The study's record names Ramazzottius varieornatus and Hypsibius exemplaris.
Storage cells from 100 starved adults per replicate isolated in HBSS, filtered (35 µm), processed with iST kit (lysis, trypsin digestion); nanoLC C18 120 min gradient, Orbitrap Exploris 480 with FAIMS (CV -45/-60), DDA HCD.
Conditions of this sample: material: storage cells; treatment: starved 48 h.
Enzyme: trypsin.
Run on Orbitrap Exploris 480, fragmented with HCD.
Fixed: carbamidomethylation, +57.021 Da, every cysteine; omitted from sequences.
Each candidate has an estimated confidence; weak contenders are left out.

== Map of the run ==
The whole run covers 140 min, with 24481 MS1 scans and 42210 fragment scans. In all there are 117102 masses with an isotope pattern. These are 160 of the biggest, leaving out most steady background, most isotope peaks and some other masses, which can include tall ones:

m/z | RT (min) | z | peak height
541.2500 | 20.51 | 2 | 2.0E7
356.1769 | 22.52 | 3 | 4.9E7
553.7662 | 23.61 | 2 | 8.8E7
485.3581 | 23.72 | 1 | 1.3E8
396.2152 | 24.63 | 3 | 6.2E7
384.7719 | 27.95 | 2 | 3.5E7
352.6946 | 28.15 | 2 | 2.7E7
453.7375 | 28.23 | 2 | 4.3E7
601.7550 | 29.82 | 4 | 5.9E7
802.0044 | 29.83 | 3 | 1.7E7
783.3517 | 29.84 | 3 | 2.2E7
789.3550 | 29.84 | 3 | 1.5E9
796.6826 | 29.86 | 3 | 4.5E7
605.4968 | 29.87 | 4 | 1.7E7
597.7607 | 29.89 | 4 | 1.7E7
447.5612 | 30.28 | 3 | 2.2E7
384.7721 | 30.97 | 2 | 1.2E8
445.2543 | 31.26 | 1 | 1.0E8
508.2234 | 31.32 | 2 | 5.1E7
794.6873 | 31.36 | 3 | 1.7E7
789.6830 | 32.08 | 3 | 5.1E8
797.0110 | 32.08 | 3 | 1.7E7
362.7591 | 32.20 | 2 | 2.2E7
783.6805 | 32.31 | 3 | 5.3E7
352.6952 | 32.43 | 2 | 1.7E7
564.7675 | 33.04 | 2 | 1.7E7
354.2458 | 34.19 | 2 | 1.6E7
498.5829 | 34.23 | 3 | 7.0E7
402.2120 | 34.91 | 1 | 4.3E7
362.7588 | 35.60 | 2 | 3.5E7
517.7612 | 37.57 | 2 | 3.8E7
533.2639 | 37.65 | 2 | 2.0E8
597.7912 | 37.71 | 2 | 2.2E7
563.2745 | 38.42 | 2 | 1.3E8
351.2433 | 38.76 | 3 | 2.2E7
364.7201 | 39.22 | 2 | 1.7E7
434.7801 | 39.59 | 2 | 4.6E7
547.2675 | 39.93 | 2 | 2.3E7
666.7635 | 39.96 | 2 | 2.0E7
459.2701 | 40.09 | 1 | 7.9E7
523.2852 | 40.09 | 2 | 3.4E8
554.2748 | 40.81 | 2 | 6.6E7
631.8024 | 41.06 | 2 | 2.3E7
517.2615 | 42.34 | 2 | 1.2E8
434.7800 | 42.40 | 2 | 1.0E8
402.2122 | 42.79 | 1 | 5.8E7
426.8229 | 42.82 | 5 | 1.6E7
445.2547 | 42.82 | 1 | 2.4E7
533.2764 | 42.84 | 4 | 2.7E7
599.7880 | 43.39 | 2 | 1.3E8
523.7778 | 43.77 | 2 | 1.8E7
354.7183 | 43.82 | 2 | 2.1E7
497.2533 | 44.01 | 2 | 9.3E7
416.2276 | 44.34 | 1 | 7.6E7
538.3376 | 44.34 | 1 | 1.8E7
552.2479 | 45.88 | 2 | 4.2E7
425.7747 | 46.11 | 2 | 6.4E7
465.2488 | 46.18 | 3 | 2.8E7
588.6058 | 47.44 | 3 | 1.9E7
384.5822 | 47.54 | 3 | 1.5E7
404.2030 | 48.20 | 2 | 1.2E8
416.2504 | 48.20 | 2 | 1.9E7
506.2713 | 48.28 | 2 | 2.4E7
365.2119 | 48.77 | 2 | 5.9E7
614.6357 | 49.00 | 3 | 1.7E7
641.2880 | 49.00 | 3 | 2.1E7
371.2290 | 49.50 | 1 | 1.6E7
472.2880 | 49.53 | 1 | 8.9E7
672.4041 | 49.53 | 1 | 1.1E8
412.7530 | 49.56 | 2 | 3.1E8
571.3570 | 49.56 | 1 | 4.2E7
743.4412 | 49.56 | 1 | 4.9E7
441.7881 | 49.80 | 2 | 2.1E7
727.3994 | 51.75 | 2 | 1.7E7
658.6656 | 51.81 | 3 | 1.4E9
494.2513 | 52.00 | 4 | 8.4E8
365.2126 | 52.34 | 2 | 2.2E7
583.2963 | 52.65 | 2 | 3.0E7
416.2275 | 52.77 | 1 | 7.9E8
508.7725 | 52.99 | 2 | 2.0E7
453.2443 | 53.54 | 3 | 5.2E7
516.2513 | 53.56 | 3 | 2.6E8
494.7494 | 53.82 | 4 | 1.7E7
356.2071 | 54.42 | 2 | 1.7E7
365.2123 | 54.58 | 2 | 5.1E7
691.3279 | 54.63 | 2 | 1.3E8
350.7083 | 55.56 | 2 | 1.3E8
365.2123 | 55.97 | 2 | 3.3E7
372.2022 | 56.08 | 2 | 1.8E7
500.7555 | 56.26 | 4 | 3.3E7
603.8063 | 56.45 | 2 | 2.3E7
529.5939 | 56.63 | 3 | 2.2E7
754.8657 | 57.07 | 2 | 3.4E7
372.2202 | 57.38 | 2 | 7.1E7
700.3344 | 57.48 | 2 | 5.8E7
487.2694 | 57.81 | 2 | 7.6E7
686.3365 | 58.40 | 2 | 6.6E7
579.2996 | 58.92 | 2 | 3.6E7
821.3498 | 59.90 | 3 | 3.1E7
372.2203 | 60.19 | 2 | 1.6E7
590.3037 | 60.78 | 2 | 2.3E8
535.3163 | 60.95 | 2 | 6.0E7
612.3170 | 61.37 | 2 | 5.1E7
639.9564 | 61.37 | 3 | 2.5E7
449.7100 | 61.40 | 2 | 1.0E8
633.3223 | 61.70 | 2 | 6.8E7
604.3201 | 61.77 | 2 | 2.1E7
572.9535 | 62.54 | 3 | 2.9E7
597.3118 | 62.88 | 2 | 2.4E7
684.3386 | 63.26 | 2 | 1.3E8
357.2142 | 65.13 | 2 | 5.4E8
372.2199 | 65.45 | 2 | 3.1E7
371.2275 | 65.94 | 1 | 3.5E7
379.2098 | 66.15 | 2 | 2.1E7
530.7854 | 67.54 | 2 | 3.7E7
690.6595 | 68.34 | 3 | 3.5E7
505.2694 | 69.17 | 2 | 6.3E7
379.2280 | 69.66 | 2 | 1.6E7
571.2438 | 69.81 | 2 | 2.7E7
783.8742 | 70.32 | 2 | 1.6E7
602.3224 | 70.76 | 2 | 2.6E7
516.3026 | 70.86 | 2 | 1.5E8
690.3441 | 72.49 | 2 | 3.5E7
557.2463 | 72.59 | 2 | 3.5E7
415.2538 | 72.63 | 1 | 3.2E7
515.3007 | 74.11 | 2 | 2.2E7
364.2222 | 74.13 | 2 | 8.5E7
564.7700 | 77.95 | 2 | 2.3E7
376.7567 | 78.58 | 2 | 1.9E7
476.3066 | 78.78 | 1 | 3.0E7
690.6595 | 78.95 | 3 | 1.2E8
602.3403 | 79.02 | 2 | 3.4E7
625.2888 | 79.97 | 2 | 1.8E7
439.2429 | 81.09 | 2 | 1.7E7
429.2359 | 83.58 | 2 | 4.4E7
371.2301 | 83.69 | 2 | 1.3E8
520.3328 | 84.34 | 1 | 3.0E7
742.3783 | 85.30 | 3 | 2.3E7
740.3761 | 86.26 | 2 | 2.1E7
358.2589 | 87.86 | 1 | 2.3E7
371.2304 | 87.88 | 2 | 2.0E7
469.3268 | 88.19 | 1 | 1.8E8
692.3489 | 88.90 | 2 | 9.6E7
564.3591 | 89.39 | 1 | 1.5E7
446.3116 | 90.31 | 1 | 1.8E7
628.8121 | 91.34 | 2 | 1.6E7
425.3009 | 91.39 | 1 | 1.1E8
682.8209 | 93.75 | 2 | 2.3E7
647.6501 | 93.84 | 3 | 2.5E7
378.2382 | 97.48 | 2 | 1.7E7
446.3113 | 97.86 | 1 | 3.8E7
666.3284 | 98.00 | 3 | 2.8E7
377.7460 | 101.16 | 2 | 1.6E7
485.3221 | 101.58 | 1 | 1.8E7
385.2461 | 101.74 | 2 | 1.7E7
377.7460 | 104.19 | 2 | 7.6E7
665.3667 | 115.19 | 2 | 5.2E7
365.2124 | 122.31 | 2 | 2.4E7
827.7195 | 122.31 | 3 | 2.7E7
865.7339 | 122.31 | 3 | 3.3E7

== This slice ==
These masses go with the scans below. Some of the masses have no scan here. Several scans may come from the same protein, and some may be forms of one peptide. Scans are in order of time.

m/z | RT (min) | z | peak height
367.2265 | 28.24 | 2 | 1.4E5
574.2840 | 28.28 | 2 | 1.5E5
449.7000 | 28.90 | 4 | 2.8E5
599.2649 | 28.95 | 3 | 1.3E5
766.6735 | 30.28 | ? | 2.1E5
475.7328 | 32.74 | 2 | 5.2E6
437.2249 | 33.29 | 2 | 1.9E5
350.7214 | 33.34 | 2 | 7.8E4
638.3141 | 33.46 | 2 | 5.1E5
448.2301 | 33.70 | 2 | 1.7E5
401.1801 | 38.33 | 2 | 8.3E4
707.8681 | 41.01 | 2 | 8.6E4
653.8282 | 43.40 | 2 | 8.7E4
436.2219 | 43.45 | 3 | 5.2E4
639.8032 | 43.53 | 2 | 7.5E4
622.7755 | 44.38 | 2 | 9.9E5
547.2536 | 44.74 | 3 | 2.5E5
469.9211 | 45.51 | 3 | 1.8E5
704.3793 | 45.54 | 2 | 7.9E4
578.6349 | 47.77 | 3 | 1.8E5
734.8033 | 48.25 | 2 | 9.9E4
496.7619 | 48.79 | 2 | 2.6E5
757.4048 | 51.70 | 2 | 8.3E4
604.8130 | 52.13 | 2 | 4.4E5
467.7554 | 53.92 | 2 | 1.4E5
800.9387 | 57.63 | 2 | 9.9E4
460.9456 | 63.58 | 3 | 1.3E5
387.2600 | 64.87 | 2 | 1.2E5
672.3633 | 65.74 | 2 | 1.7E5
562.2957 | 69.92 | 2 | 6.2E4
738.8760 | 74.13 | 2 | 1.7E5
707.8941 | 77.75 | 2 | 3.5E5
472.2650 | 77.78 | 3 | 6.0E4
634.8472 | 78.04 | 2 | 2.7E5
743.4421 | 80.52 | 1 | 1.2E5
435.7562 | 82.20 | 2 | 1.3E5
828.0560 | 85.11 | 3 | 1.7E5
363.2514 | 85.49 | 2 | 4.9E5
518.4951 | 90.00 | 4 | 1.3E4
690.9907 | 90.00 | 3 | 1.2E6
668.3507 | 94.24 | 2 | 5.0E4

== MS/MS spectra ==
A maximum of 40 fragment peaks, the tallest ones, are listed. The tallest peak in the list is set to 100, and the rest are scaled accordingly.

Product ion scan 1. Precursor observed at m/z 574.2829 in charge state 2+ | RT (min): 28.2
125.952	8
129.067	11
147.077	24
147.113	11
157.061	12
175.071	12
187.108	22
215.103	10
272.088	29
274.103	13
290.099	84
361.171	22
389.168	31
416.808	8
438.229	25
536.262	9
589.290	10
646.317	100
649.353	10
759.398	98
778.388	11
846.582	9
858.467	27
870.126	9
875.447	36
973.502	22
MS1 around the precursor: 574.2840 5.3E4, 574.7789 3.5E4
Peak annotations: 147.077 (a2), 147.113 (y1), 157.061 (b2-H2O), 175.071 (b2), 187.108 (int. DV-CO), 215.103 (int. DV), 272.088 (b3-H2O), 290.099 (b3), 361.171 (a4), 389.168 (b4), 589.290 (y5), 646.317 (y6), 759.398 (y7), 858.467 (y8), 973.502 (y9)
Leading candidate: SSDVIGNQAEK [99%]

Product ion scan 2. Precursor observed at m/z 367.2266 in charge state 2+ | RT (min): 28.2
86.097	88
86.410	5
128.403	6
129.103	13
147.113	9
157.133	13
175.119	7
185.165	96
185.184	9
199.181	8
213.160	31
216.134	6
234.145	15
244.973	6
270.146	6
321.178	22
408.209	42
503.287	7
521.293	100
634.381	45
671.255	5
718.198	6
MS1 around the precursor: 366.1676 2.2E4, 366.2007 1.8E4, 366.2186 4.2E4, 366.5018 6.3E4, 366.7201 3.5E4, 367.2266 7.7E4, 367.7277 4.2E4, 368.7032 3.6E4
Peak annotations: 86.097 (L/I immonium), 129.103 (y1-H2O), 147.113 (y1), 185.165 (a2), 213.160 (b2), 216.134 (y2-H2O), 234.145 (y2), 321.178 (y3), 408.209 (y4), 503.287 (y5-H2O), 521.293 (y5), 634.381 (y6)
Leading candidate: VLLSSSK [98%]

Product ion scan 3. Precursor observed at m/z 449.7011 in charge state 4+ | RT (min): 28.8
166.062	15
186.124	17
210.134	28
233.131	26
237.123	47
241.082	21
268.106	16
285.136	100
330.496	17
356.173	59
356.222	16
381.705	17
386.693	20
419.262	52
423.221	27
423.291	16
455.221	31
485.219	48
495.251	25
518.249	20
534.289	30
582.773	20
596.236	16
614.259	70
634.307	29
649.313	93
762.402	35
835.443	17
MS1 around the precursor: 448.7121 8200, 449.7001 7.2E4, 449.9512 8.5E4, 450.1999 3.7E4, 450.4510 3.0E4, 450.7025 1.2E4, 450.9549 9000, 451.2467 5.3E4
Peak annotations: 186.124 (int. GK), 210.134 (y4²⁺), 285.136 (b2), 356.173 (b3), 381.705 (y7²⁺), 419.262 (y4), 423.221 (y8-CH4SO²⁺), 455.221 (y8²⁺), 485.219 (b4), 518.249 (y10-H2O²⁺), 534.289 (y5), 582.773 (y11-H2O²⁺), 614.259 (b5), 649.313 (y6), 762.402 (y7)
Leading candidate: FHAEEEGSM[+15.9949]IDDSGKK [99%]

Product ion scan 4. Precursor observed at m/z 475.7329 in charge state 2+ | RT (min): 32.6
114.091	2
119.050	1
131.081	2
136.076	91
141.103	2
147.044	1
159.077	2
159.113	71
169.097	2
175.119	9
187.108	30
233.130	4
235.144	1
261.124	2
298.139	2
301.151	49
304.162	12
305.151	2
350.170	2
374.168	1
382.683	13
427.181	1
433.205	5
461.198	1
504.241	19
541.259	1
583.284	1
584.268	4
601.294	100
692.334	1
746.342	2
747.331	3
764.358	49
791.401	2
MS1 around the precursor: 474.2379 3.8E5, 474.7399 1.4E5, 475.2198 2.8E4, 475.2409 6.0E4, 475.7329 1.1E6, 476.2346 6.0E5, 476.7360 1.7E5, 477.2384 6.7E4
Peak annotations: 136.076 (Y immonium), 159.113 (a2), 169.097 (b2-H2O), 175.119 (y1), 187.108 (b2), 233.130 (int. YP-CO), 261.124 (int. YP), 298.139 (int. PAE), 301.151 (y5²⁺), 304.162 (y2), 350.170 (b3), 374.168 (y6-NH3²⁺), 382.683 (y6²⁺), 427.181 (int. PAEE), 433.205 (y3), 504.241 (y4), 583.284 (y5-H2O), 584.268 (y5-NH3), 601.294 (y5), 746.342 (y6-H2O), 747.331 (y6-NH3), 764.358 (y6)
Leading candidate: SVYPAEER [99%]

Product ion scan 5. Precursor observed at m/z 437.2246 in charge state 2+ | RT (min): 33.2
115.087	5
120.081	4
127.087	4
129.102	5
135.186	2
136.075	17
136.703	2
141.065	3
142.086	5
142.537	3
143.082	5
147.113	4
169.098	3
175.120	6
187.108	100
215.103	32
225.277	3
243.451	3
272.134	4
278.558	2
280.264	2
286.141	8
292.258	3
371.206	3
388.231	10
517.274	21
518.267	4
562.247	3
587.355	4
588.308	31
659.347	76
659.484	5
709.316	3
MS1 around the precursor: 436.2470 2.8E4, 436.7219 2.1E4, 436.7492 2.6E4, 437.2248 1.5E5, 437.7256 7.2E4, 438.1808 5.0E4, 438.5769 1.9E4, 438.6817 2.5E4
Peak annotations: 115.087 (int. AA-CO), 143.082 (int. AA), 175.120 (y1), 187.108 (a2), 215.103 (b2), 272.134 (y2-NH3), 286.141 (b3), 371.206 (y3-NH3), 388.231 (y3), 517.274 (y4), 588.308 (y5), 659.347 (y6)
Leading candidate: DVAAEVNR [99%]

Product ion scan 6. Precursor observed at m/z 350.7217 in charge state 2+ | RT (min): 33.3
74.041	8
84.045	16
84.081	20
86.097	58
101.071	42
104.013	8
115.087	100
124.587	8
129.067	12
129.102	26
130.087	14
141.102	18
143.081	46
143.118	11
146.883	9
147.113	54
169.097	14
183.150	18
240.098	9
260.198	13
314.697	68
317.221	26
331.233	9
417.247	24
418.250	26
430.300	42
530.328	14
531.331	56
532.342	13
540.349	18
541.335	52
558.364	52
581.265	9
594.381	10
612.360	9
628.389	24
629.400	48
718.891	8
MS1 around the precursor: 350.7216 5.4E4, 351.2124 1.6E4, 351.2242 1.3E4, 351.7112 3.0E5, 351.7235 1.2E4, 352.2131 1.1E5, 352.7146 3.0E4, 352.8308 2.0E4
Peak annotations: no ion series assigned
Leading candidate: unknown

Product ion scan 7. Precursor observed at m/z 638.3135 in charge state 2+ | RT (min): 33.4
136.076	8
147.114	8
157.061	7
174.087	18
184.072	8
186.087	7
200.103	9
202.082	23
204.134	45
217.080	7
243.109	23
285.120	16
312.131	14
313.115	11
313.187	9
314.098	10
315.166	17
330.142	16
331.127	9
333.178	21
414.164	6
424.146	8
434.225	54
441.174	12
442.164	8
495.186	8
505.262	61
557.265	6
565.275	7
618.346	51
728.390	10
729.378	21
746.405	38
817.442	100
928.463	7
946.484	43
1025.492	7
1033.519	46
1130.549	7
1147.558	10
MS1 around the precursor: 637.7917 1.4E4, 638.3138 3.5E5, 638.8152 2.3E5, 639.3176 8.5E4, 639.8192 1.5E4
Peak annotations: 147.114 (y1), 174.087 (int. NS-CO), 184.072 (int. NS-H2O), 186.087 (int. AN), 200.103 (int. AQ), 202.082 (int. NS), 204.134 (y2), 217.080 (int. SE), 243.109 (b3), 312.131 (b4-H2O), 313.115 (b4-NH3), 313.187 (int. AQL), 315.166 (y3-H2O), 330.142 (b4), 331.127 (int. NSE), 333.178 (y3), 434.225 (y4), 441.174 (b5-H2O), 505.262 (y5), 565.275 (y11-H2O²⁺), 618.346 (y6), 728.390 (y7-H2O), 729.378 (y7-NH3), 746.405 (y7), 817.442 (y8), 946.484 (y9), 1033.519 (y10), 1147.558 (y11)
Leading candidate: GANSEAQLATEGK [99%]

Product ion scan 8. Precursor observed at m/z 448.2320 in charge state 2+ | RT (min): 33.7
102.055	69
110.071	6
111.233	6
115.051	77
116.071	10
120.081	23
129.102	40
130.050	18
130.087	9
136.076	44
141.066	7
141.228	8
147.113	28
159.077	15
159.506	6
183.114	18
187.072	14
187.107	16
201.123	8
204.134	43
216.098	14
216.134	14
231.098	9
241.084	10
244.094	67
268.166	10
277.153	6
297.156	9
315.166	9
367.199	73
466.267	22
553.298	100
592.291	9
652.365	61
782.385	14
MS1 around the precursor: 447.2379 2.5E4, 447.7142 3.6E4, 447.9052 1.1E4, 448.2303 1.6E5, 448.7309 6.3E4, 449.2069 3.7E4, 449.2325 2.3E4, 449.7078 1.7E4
Peak annotations: 102.055 (E immonium), 115.051 (b2), 129.102 (y1-H2O), 130.087 (y1-NH3), 136.076 (Y immonium), 147.113 (y1), 159.077 (int. GE-CO), 187.072 (int. GE), 187.107 (y2-NH3), 204.134 (y2), 216.098 (a3), 244.094 (b3), 277.153 (y5²⁺), 367.199 (y3), 466.267 (y4), 553.298 (y5), 652.365 (y6)
Leading candidate: GGEVSVYGK [98%]

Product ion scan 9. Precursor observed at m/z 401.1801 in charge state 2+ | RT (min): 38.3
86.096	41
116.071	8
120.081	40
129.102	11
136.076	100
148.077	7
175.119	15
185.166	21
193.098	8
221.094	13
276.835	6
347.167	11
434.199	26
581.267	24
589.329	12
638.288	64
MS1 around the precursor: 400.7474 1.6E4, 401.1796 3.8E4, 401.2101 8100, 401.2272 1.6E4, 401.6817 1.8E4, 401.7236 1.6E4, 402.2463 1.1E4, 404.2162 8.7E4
Peak annotations: 120.081 (F immonium), 136.076 (Y immonium), 175.119 (y1), 193.098 (a2), 221.094 (b2), 347.167 (y3), 434.199 (y4), 581.267 (y5), 638.288 (y6)
Leading candidate: YGFSGDR [99%]

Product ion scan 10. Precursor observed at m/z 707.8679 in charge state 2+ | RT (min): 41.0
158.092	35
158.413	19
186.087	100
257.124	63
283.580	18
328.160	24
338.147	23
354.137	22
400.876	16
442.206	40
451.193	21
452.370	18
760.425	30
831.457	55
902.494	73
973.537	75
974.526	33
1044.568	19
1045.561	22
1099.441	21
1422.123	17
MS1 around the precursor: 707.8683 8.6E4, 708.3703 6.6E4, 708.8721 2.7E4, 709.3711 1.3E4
Peak annotations: 158.092 (a2), 186.087 (b2), 257.124 (b3), 328.160 (int. AANA), 354.137 (b4-NH3), 442.206 (b5), 760.425 (y8), 831.457 (y9), 902.494 (y10), 973.537 (y11), 1044.568 (y12)
Leading candidate: NAANAAAAGDGSVVVK [90%]

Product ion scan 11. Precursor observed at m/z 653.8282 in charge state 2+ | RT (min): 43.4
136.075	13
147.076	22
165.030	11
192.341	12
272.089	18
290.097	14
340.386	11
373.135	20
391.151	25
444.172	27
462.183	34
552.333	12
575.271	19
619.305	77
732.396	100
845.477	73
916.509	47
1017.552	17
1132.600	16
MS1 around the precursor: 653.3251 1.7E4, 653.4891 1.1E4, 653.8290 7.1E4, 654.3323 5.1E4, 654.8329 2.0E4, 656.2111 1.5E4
Peak annotations: 147.076 (a2), 272.089 (b3-H2O), 290.097 (b3), 373.135 (b4-H2O), 391.151 (b4), 444.172 (b5-H2O), 462.183 (b5), 575.271 (b6), 619.305 (y5), 732.396 (y6), 845.477 (y7), 916.509 (y8), 1017.552 (y9), 1132.600 (y10)
Leading candidate: SSDTAILSQEQK [99%]

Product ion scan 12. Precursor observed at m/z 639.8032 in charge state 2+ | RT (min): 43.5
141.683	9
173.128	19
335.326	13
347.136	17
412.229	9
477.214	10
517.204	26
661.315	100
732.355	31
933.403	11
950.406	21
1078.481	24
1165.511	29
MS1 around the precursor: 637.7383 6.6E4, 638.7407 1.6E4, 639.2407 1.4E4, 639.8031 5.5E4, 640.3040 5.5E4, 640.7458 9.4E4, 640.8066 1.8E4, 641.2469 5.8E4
Peak annotations: 173.128 (a2), 347.136 (int. GAW[+31.9898]), 661.315 (y7), 732.355 (y8), 933.403 (y9-NH3), 1078.481 (y11), 1165.511 (y12)
Leading candidate: ISGAW[+31.9898]APGGSSEK [40%] / none of these [60%]

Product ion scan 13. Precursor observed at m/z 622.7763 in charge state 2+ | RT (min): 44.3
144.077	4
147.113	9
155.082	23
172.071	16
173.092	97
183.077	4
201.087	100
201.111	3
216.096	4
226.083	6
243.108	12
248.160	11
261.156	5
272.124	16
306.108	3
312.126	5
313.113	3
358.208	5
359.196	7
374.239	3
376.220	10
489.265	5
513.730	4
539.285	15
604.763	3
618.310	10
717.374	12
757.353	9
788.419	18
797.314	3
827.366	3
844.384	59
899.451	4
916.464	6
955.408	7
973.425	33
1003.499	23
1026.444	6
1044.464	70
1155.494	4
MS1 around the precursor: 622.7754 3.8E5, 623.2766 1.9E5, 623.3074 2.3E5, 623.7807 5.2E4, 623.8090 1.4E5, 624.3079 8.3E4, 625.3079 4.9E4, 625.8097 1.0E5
Peak annotations: 173.092 (a2), 183.077 (b2-H2O), 201.087 (b2), 272.124 (b3), 513.730 (y8-H2O²⁺), 844.384 (y6), 955.408 (y7-H2O), 973.425 (y7), 1026.444 (y8-H2O), 1044.464 (y8)
Leading candidate: EAAECSREHR [50%] / none of these [50%]

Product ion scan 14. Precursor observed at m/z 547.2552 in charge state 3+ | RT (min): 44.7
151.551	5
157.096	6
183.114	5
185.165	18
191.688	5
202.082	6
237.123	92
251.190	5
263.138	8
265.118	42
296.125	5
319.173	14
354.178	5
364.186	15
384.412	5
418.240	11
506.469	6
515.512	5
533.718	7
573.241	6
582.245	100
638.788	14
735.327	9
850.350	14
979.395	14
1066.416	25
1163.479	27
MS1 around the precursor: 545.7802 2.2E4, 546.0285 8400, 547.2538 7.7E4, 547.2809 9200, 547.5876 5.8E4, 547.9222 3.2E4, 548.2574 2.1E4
Peak annotations: 237.123 (a2), 263.138 (int. YV), 265.118 (b2), 364.186 (b3), 418.240 (y3), 533.718 (y9²⁺), 573.241 (y10-H2O²⁺), 582.245 (y10²⁺), 638.788 (y11²⁺), 735.327 (y6), 850.350 (y7), 979.395 (y8), 1163.479 (y10)
Leading candidate: TYVIPSEDSDDDRK [99%]

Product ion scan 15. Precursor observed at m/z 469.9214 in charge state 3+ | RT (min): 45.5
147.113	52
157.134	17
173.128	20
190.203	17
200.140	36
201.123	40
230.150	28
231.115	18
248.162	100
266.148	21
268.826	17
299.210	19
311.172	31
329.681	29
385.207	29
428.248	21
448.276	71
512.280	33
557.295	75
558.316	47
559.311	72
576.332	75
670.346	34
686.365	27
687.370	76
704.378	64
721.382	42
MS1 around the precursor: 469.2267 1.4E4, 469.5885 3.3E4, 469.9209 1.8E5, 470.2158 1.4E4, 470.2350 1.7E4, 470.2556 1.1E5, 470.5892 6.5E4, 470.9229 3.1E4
Peak annotations: 147.113 (y1), 173.128 (int. SL-CO), 200.140 (b2), 201.123 (int. SL), 230.150 (y2-H2O), 248.162 (y2), 299.210 (b3), 428.248 (b4), 448.276 (y4), 557.295 (b5), 558.316 (y5-H2O), 559.311 (y5-NH3), 576.332 (y5), 687.370 (y6-NH3), 704.378 (precursor²⁺)
Leading candidate: AKVEEFQQSLTK [99%]

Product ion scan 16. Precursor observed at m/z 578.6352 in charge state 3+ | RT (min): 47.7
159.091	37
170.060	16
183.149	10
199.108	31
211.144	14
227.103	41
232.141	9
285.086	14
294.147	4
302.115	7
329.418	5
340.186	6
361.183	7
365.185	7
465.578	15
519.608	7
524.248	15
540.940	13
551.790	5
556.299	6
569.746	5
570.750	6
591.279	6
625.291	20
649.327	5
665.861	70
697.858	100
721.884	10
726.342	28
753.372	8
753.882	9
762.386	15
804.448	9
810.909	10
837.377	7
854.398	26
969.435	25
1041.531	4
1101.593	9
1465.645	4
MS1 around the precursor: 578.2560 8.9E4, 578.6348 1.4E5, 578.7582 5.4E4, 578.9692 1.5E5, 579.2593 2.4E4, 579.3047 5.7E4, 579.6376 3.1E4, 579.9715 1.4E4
Peak annotations: 183.149 (a2), 211.144 (b2), 294.147 (y2), 340.186 (b3), 365.185 (y3), 465.578 (y13³⁺), 540.940 (y15³⁺), 556.299 (y10²⁺), 591.279 (y5), 649.327 (y12²⁺), 665.861 (y13-CH4SO²⁺), 697.858 (y13²⁺), 753.372 (y14-H2O²⁺), 762.386 (y14²⁺), 810.909 (y15²⁺)
Leading candidate: LPEPGEAPRPVPEAM[+15.9949]K [99%]

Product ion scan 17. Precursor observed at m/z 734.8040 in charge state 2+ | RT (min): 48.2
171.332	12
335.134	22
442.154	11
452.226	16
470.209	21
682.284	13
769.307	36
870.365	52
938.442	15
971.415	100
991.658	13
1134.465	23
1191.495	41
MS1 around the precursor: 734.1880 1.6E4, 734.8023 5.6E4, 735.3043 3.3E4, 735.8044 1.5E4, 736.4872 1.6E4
Peak annotations: 335.134 (b4), 452.226 (y3), 682.284 (y5), 769.307 (y6), 870.365 (y7), 971.415 (y8), 1134.465 (y9), 1191.495 (y10)
Leading candidate: GGYGYTTSDDYNR [99%]

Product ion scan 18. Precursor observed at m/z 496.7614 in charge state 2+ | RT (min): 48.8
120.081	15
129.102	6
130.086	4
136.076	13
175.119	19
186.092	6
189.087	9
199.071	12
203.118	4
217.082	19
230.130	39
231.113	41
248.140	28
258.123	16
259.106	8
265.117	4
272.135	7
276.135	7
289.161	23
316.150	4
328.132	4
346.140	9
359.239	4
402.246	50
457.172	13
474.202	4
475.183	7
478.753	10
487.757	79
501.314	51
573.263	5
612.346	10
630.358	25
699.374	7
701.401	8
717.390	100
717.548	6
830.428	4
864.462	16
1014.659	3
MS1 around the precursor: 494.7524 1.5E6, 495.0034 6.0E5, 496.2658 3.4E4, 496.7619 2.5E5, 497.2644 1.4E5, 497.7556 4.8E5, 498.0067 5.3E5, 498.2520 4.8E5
Peak annotations: 120.081 (F immonium), 175.119 (y1), 189.087 (int. SE-CO), 199.071 (int. SE-H2O), 217.082 (int. SE), 248.140 (a2), 258.123 (b2-H2O), 259.106 (b2-NH3), 272.135 (y2-NH3), 276.135 (b2), 289.161 (y2), 316.150 (int. SEV), 346.140 (b3-NH3), 402.246 (y3), 474.202 (b4-H2O), 475.183 (b4-NH3), 487.757 (precursor-H2O²⁺), 501.314 (y4), 573.263 (b5-H2O), 612.346 (y5-H2O), 630.358 (y5), 699.374 (y6-H2O), 717.390 (y6), 864.462 (y7)
Leading candidate: QFSEVINR [99%]

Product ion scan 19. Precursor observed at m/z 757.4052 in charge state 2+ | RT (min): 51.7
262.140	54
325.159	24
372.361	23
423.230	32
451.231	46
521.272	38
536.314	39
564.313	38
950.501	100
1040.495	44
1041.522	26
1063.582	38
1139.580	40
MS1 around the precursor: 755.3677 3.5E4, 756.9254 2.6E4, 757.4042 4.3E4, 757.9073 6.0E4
Peak annotations: 262.140 (y2), 451.231 (b4), 564.313 (b5), 950.501 (y8), 1040.495 (b9), 1063.582 (y9), 1139.580 (b10)
Leading candidate: VVDHIYANQVIDK [90%]

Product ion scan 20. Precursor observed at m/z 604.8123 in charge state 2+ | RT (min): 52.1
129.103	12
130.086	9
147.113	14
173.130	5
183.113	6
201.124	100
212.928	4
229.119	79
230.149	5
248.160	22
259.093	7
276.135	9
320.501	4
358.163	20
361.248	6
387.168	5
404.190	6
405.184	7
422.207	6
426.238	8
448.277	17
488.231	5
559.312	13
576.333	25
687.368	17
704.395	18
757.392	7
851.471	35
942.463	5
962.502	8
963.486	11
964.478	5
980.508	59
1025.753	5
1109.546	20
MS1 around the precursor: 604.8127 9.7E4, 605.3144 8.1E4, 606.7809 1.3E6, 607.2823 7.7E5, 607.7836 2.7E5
Compared with scan 15, this peptide measures about 199.13 Da lighter. Shared peaks include that scan's y1, y2, y4 and y5. Shifted by that mass: scan 15's b4 to 229.119 (b2 here), b5 to 358.163 (b3 here).
Peak annotations: 129.103 (y1-H2O), 130.086 (y1-NH3), 147.113 (y1), 201.124 (a2), 229.119 (b2), 230.149 (y2-H2O), 248.160 (y2), 259.093 (int. EE), 276.135 (int. FQ), 358.163 (b3), 361.248 (y3), 426.238 (y7²⁺), 448.277 (y4), 559.312 (y5-NH3), 576.333 (y5), 687.368 (y6-NH3), 704.395 (y6), 851.471 (y7), 962.502 (y8-H2O), 963.486 (y8-NH3), 980.508 (y8), 1109.546 (y9)
Leading candidate: VEEFQQSLTK [99%]

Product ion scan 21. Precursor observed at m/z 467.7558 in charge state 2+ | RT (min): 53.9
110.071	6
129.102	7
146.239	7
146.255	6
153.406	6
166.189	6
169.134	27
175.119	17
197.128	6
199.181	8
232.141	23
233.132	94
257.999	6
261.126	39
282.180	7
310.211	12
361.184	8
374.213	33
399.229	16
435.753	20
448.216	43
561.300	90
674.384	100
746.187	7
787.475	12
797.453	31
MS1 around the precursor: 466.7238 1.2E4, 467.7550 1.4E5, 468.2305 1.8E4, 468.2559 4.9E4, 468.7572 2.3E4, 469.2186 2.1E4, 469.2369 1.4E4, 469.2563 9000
Peak annotations: 175.119 (y1), 197.128 (b2-CH4SO), 232.141 (y2), 233.132 (a2), 261.126 (b2), 310.211 (b3-CH4SO), 374.213 (b3), 435.753 (precursor-CH4SO²⁺), 561.300 (y5), 674.384 (y6), 787.475 (y7)
Leading candidate: M[+15.9949]LLESLGR [85%] / none of these [15%]

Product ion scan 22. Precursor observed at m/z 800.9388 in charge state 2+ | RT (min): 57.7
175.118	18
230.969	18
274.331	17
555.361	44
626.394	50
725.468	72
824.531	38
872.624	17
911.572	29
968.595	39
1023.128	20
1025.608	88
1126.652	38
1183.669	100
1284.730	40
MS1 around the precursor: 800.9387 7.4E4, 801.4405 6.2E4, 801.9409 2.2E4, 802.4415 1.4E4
Peak annotations: 175.118 (y1), 555.361 (y5), 626.394 (y6), 725.468 (y7), 824.531 (y8), 911.572 (y9), 968.595 (y10), 1025.608 (y11), 1126.652 (y12), 1183.669 (y13), 1284.730 (y14)
Leading candidate: TTNTGTGGSVVAPAVIR [99%]

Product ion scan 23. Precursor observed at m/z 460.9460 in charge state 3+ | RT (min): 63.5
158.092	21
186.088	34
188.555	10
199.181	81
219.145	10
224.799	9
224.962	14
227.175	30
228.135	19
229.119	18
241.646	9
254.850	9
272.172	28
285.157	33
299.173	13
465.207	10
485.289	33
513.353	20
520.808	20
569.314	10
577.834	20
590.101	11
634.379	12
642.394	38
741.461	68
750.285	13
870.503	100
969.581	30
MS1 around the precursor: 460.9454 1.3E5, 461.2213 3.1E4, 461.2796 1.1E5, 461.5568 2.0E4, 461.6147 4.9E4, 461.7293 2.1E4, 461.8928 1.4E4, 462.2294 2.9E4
Peak annotations: 158.092 (y1-NH3), 186.088 (int. NA), 199.181 (a2), 227.175 (b2), 228.135 (int. LN), 229.119 (int. VE), 272.172 (y2), 285.157 (int. NAV), 299.173 (int. LNA), 485.289 (y8²⁺), 513.353 (y4), 520.808 (y9²⁺), 569.314 (y10-NH3²⁺), 577.834 (y10²⁺), 634.379 (y11²⁺), 642.394 (y5), 741.461 (y6), 870.503 (y7), 969.581 (y8)
Leading candidate: ILNAVEVEIKPR [99%]

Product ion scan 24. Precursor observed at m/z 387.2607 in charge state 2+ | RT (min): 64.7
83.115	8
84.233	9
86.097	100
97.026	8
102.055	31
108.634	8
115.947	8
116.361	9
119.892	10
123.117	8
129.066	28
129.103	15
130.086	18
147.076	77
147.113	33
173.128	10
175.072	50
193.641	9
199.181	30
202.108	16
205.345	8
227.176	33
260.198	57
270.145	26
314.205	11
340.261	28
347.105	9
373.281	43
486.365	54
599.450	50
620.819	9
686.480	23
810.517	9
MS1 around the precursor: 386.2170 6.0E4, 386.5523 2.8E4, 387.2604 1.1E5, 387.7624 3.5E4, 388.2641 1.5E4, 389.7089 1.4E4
Peak annotations: 86.097 (L/I immonium), 129.103 (y1-H2O), 130.086 (y1-NH3), 147.076 (a2), 147.113 (y1), 175.072 (b2), 199.181 (int. LI-CO), 227.176 (int. LI), 260.198 (y2), 270.145 (b3-H2O), 314.205 (int. SLI), 340.261 (int. LII), 373.281 (y3), 486.365 (y4), 599.450 (y5), 686.480 (y6)
Leading candidate: SSLIILK [95%]

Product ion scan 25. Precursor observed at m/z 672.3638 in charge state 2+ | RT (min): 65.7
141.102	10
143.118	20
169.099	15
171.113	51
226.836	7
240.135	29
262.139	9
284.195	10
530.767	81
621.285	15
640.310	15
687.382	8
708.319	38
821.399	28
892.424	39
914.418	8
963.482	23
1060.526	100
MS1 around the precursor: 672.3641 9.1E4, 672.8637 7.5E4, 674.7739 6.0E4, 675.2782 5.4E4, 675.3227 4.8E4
Peak annotations: 141.102 (int. PA-CO), 143.118 (a2), 169.099 (int. PA), 171.113 (b2), 240.135 (int. PAA), 262.139 (y2), 284.195 (b3), 530.767 (y11²⁺), 621.285 (y6), 708.319 (y7), 821.399 (y8), 963.482 (y10), 1060.526 (y11)
Leading candidate: VALPAALSGTSNDK [99%]

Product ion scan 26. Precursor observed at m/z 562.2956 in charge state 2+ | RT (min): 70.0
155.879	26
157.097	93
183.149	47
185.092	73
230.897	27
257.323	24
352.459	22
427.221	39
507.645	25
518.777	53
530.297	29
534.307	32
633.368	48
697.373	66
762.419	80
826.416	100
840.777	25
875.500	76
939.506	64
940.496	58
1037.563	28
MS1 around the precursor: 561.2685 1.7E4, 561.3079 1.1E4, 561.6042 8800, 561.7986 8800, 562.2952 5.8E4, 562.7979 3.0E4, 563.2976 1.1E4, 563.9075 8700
Peak annotations: 157.097 (a2), 185.092 (b2), 427.221 (b4), 518.777 (y8²⁺), 530.297 (precursor-CH4SO²⁺), 534.307 (y4-CH4SO), 697.373 (y5), 762.419 (y6-CH4SO), 826.416 (y6), 875.500 (y7-CH4SO), 939.506 (y7)
Leading candidate: SPLEVM[+15.9949]IYR [85%] / none of these [15%]

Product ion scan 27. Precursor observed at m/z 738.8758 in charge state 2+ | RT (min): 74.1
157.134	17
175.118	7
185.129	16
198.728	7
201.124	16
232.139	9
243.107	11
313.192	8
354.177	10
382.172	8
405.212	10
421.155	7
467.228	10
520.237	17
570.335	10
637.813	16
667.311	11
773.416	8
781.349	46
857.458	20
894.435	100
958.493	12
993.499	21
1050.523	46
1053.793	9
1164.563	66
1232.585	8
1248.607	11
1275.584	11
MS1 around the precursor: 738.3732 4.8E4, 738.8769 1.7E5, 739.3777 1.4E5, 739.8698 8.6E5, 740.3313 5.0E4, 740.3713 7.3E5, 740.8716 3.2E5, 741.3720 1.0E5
Peak annotations: 157.134 (a2), 175.118 (y1), 185.129 (b2), 243.107 (int. QN), 313.192 (b3), 382.172 (y6-H2O²⁺), 405.212 (y3), 467.228 (b5-NH3), 520.237 (y4), 637.813 (y11-H2O²⁺), 667.311 (y5), 781.349 (y6), 894.435 (y7), 993.499 (y8), 1050.523 (y9), 1164.563 (y10), 1275.584 (y11-NH3)
Leading candidate: LAQNGVLNFDTER [99%]

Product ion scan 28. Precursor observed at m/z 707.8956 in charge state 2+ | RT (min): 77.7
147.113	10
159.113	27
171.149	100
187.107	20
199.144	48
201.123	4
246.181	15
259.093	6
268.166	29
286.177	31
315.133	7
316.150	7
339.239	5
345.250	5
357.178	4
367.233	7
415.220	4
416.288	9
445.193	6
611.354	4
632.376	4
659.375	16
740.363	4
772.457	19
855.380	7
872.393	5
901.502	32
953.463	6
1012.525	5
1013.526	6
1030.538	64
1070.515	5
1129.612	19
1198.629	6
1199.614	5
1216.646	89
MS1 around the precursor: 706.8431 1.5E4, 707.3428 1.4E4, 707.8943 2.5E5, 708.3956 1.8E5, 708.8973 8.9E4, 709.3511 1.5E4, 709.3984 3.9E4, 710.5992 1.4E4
Peak annotations: 147.113 (y1), 159.113 (int. VS-CO), 171.149 (a2), 187.107 (int. VS), 199.144 (b2), 246.181 (y2), 259.093 (int. EE), 268.166 (b3-H2O), 286.177 (b3), 315.133 (int. NEA), 316.150 (int. SVE), 345.250 (y3), 357.178 (int. ELN), 367.233 (b4-H2O), 415.220 (int. VSVE), 416.288 (y4), 445.193 (int. SVEE), 659.375 (y6), 772.457 (y7), 901.502 (y8), 1012.525 (y9-H2O), 1013.526 (y9-NH3), 1030.538 (y9), 1129.612 (y10), 1198.629 (y11-H2O), 1199.614 (y11-NH3), 1216.646 (y11)
Leading candidate: VVSVEELNEAVVK [99%]

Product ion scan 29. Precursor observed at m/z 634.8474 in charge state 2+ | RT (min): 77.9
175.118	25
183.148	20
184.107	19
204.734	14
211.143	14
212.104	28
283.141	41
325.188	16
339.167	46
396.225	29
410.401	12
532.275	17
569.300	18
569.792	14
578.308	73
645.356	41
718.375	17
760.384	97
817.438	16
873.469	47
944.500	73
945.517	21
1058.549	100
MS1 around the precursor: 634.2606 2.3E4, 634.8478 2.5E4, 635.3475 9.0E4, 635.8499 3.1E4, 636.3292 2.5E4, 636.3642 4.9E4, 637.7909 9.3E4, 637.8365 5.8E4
Peak annotations: 175.118 (y1), 183.148 (a2), 184.107 (int. PN-CO), 211.143 (b2), 212.104 (int. PN), 283.141 (int. PNA), 325.188 (b3), 396.225 (b4), 532.275 (y4), 569.300 (y10-H2O²⁺), 569.792 (y10-NH3²⁺), 578.308 (y10²⁺), 645.356 (y5), 760.384 (y6), 873.469 (y7), 944.500 (y8), 1058.549 (y9)
Leading candidate: LPNAIDIEVER [99%]

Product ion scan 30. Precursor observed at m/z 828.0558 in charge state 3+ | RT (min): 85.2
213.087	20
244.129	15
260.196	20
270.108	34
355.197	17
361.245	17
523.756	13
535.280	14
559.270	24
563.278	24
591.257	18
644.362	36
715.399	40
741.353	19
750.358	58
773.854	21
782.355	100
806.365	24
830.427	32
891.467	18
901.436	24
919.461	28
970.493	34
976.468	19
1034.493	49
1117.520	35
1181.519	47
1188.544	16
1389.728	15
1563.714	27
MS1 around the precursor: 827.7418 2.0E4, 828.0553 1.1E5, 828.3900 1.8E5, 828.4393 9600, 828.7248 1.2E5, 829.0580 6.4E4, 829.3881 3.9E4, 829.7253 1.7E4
Peak annotations: 213.087 (int. PD), 244.129 (int. ATA), 260.196 (y2), 270.108 (int. PDG), 361.245 (y3), 563.278 (b6), 591.257 (y11²⁺), 644.362 (y6), 715.399 (y7), 750.358 (y15-CH4SO²⁺), 773.854 (y15-NH3²⁺), 782.355 (y15²⁺), 806.365 (b9), 830.427 (y8), 901.436 (b10-H2O), 919.461 (b10), 1034.493 (y10), 1117.520 (y11-CH4SO), 1181.519 (y11), 1188.544 (b13), 1563.714 (y15)
Leading candidate: VGYATAADGIPDGIM[+15.9949]GM[+15.9949]DAGPETIK [90%]

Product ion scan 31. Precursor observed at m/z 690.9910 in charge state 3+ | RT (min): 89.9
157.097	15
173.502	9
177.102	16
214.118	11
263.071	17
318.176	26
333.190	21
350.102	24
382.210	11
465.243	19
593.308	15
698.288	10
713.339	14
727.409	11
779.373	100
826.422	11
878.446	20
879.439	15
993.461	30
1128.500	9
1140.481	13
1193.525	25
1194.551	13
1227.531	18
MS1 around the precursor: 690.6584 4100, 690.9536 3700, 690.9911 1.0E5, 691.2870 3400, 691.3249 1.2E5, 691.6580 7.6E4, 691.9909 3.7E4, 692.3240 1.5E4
Peak annotations: 157.097 (b2), 214.118 (b3), 263.071 (int. M[+15.9949]D), 318.176 (y3), 350.102 (int. SM[+15.9949]D), 465.243 (y4), 593.308 (y5), 713.339 (b10-H2O), 779.373 (y7), 826.422 (b11-H2O), 878.446 (y8), 993.461 (y9), 1140.481 (y10), 1193.525 (b14), 1227.531 (y11)
Leading candidate: GVGFGGGAGALSM[+15.9949]DVGEQFGNK [90%]

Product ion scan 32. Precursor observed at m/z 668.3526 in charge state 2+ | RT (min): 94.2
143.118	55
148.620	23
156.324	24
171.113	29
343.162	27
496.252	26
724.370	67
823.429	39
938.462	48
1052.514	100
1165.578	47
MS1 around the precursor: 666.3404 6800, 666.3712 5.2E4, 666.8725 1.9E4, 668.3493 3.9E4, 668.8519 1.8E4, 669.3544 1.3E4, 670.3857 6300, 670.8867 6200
Peak annotations: 143.118 (a2), 171.113 (b2), 343.162 (int. IND), 496.252 (y4), 724.370 (y6), 823.429 (y7), 938.462 (y8), 1052.514 (y9), 1165.578 (y10)
Leading candidate: AVINDVLDSSFR [99%]

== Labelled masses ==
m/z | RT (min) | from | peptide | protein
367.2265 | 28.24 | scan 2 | VLLSSSK | Dolichyl-diphosphooligosaccharide--protein glycosyltransferase subunit 1 (A0A1W0X928)
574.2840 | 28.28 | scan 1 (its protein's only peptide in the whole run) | SSDVIGNQAEK | Uncharacterized protein (A0A9X6N9L6) (rests on one peptide)
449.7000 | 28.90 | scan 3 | FHAEEEGSM[+15.9949]IDDSGKK | Phosphoglycerate kinase (A0A1W0WZE4)
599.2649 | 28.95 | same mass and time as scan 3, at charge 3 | FHAEEEGSM[+15.9949]IDDSGKK | Phosphoglycerate kinase (A0A1W0WZE4)
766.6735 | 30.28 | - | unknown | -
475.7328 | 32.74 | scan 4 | SVYPAEER | Muscle LIM protein 1 (A0A9X6NE55)
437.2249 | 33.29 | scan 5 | DVAAEVNR | Uncharacterized protein (A0A1W0WA32)
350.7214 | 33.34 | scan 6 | unknown | -
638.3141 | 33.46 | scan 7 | GANSEAQLATEGK | UDP-glucuronosyltransferase (A0A1W0WJ03)
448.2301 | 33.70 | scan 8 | GGEVSVYGK | UDP-glucuronosyltransferase (A0A1W0WJ03)
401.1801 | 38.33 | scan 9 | YGFSGDR | Uncharacterized protein (A0A1D1VK14)
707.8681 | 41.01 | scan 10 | NAANAAAAGDGSVVVK | Tyrosine--tRNA ligase (A0A1W0WWU4)
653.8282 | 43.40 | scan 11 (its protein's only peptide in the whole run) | SSDTAILSQEQK | Histone H2A (A0A1W0WK89) (rests on one peptide)
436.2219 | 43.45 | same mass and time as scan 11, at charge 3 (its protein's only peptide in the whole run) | SSDTAILSQEQK | Histone H2A (A0A1W0WK89) (rests on one peptide)
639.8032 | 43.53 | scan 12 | ISGAW[+31.9898]APGGSSEK (only a guess) | UDP-glucuronosyltransferase (A0A1W0WJ03), if the peptide is right
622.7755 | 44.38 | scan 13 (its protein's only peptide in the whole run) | EAAECSREHR (only a guess) | Uncharacterized protein (A0A1D1V1H0), if the peptide is right (rests on one peptide)
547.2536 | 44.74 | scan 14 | TYVIPSEDSDDDRK | Chitinase-3-like protein 1 (A0A1W0WD88)
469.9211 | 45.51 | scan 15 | AKVEEFQQSLTK | Phosphoglycerate kinase (A0A1W0WZE4)
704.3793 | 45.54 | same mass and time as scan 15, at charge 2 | AKVEEFQQSLTK | Phosphoglycerate kinase (A0A1W0WZE4)
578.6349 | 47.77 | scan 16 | LPEPGEAPRPVPEAM[+15.9949]K | UDP-glucuronosyltransferase (A0A1W0WJ03)
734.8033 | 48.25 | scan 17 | GGYGYTTSDDYNR | Uncharacterized protein (A0A1D1VK14)
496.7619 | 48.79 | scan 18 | QFSEVINR | Phosphoglycerate kinase (A0A1W0WZE4)
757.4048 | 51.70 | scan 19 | VVDHIYANQVIDK | Dolichyl-diphosphooligosaccharide--protein glycosyltransferase subunit 1 (A0A1W0X928)
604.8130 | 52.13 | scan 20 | VEEFQQSLTK | Phosphoglycerate kinase (A0A1W0WZE4)
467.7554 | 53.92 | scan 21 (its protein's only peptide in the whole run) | M[+15.9949]LLESLGR | Iron-binding zinc finger CDGSH type domain-containing protein (A0A1D1VMH7) (rests on one peptide)
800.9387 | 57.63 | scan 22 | TTNTGTGGSVVAPAVIR | Uncharacterized protein (A0A1W0WA32)
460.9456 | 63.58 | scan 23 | ILNAVEVEIKPR | Dolichyl-diphosphooligosaccharide--protein glycosyltransferase subunit 1 (A0A1W0X928)
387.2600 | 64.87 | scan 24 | SSLIILK | -
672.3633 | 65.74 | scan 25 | VALPAALSGTSNDK | Dolichyl-diphosphooligosaccharide--protein glycosyltransferase subunit 1 (A0A1W0X928)
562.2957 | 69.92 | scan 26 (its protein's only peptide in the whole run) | SPLEVM[+15.9949]IYR | GW182 middle domain-containing protein (A0A9X6NI03) (rests on one peptide)
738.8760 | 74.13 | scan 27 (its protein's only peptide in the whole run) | LAQNGVLNFDTER | 26S proteasome non-ATPase regulatory subunit 8 (A0A1W0WNE6) (rests on one peptide)
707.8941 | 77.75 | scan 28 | VVSVEELNEAVVK | UDP-glucuronosyltransferase (A0A1W0WJ03)
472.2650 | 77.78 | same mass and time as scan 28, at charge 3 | VVSVEELNEAVVK | UDP-glucuronosyltransferase (A0A1W0WJ03)
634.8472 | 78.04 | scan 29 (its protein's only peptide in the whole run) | LPNAIDIEVER | Thymosin beta (A0A1D1VZP6) (rests on one peptide)
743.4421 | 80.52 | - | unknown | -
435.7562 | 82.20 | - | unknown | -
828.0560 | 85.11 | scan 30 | VGYATAADGIPDGIM[+15.9949]GM[+15.9949]DAGPETIK | Phosphoglycerate kinase (A0A1W0WZE4)
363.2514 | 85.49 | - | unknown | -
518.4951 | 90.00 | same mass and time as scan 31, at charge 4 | GVGFGGGAGALSM[+15.9949]DVGEQFGNK | Muscle LIM protein 1 (A0A9X6NE55)
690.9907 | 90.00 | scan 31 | GVGFGGGAGALSM[+15.9949]DVGEQFGNK | Muscle LIM protein 1 (A0A9X6NE55)
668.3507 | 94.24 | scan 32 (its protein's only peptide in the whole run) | AVINDVLDSSFR | Protein phosphatase 1E (A0A1W0X147) (rests on one peptide)

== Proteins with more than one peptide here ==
- Scans 2, 19, 23 and 25: 4 peptides of Dolichyl-diphosphooligosaccharide--protein glycosyltransferase subunit 1 (BV898_02239, A0A1W0X928). These scans cover residues 1468-1481, 1528-1534, 1661-1672 and 1708-1720 of its 1822 residues.
- Scans 3, 15, 18, 20 and 30: 5 peptides of Phosphoglycerate kinase (BV898_05579, A0A1W0WZE4). These scans cover residues 124-139, 145-156 and 298-330 of its 417 residues.
- Scans 4 and 31: 2 peptides of Muscle LIM protein 1 (BV898_16964, A0A9X6NE55). These scans cover residues 101-108 and 155-176 of its 189 residues.
- Scans 5 and 22: 2 peptides of Uncharacterized protein (BV898_13629, A0A1W0WA32). These scans cover residues 24-31 and 76-92 of its 138 residues.
- Scans 7, 8, 16 and 28: 4 peptides of UDP-glucuronosyltransferase (BV898_10655, A0A1W0WJ03). These scans cover residues 177-192, 247-259, 408-420 and 426-434 of its 467 residues. Scan 12 may belong here too.
- Scans 9 and 17: 2 peptides of Uncharacterized protein (RvY_12594-1, A0A1D1VK14, Ramazzottius varieornatus). These scans cover residues 59-65 and 85-97 of its 286 residues.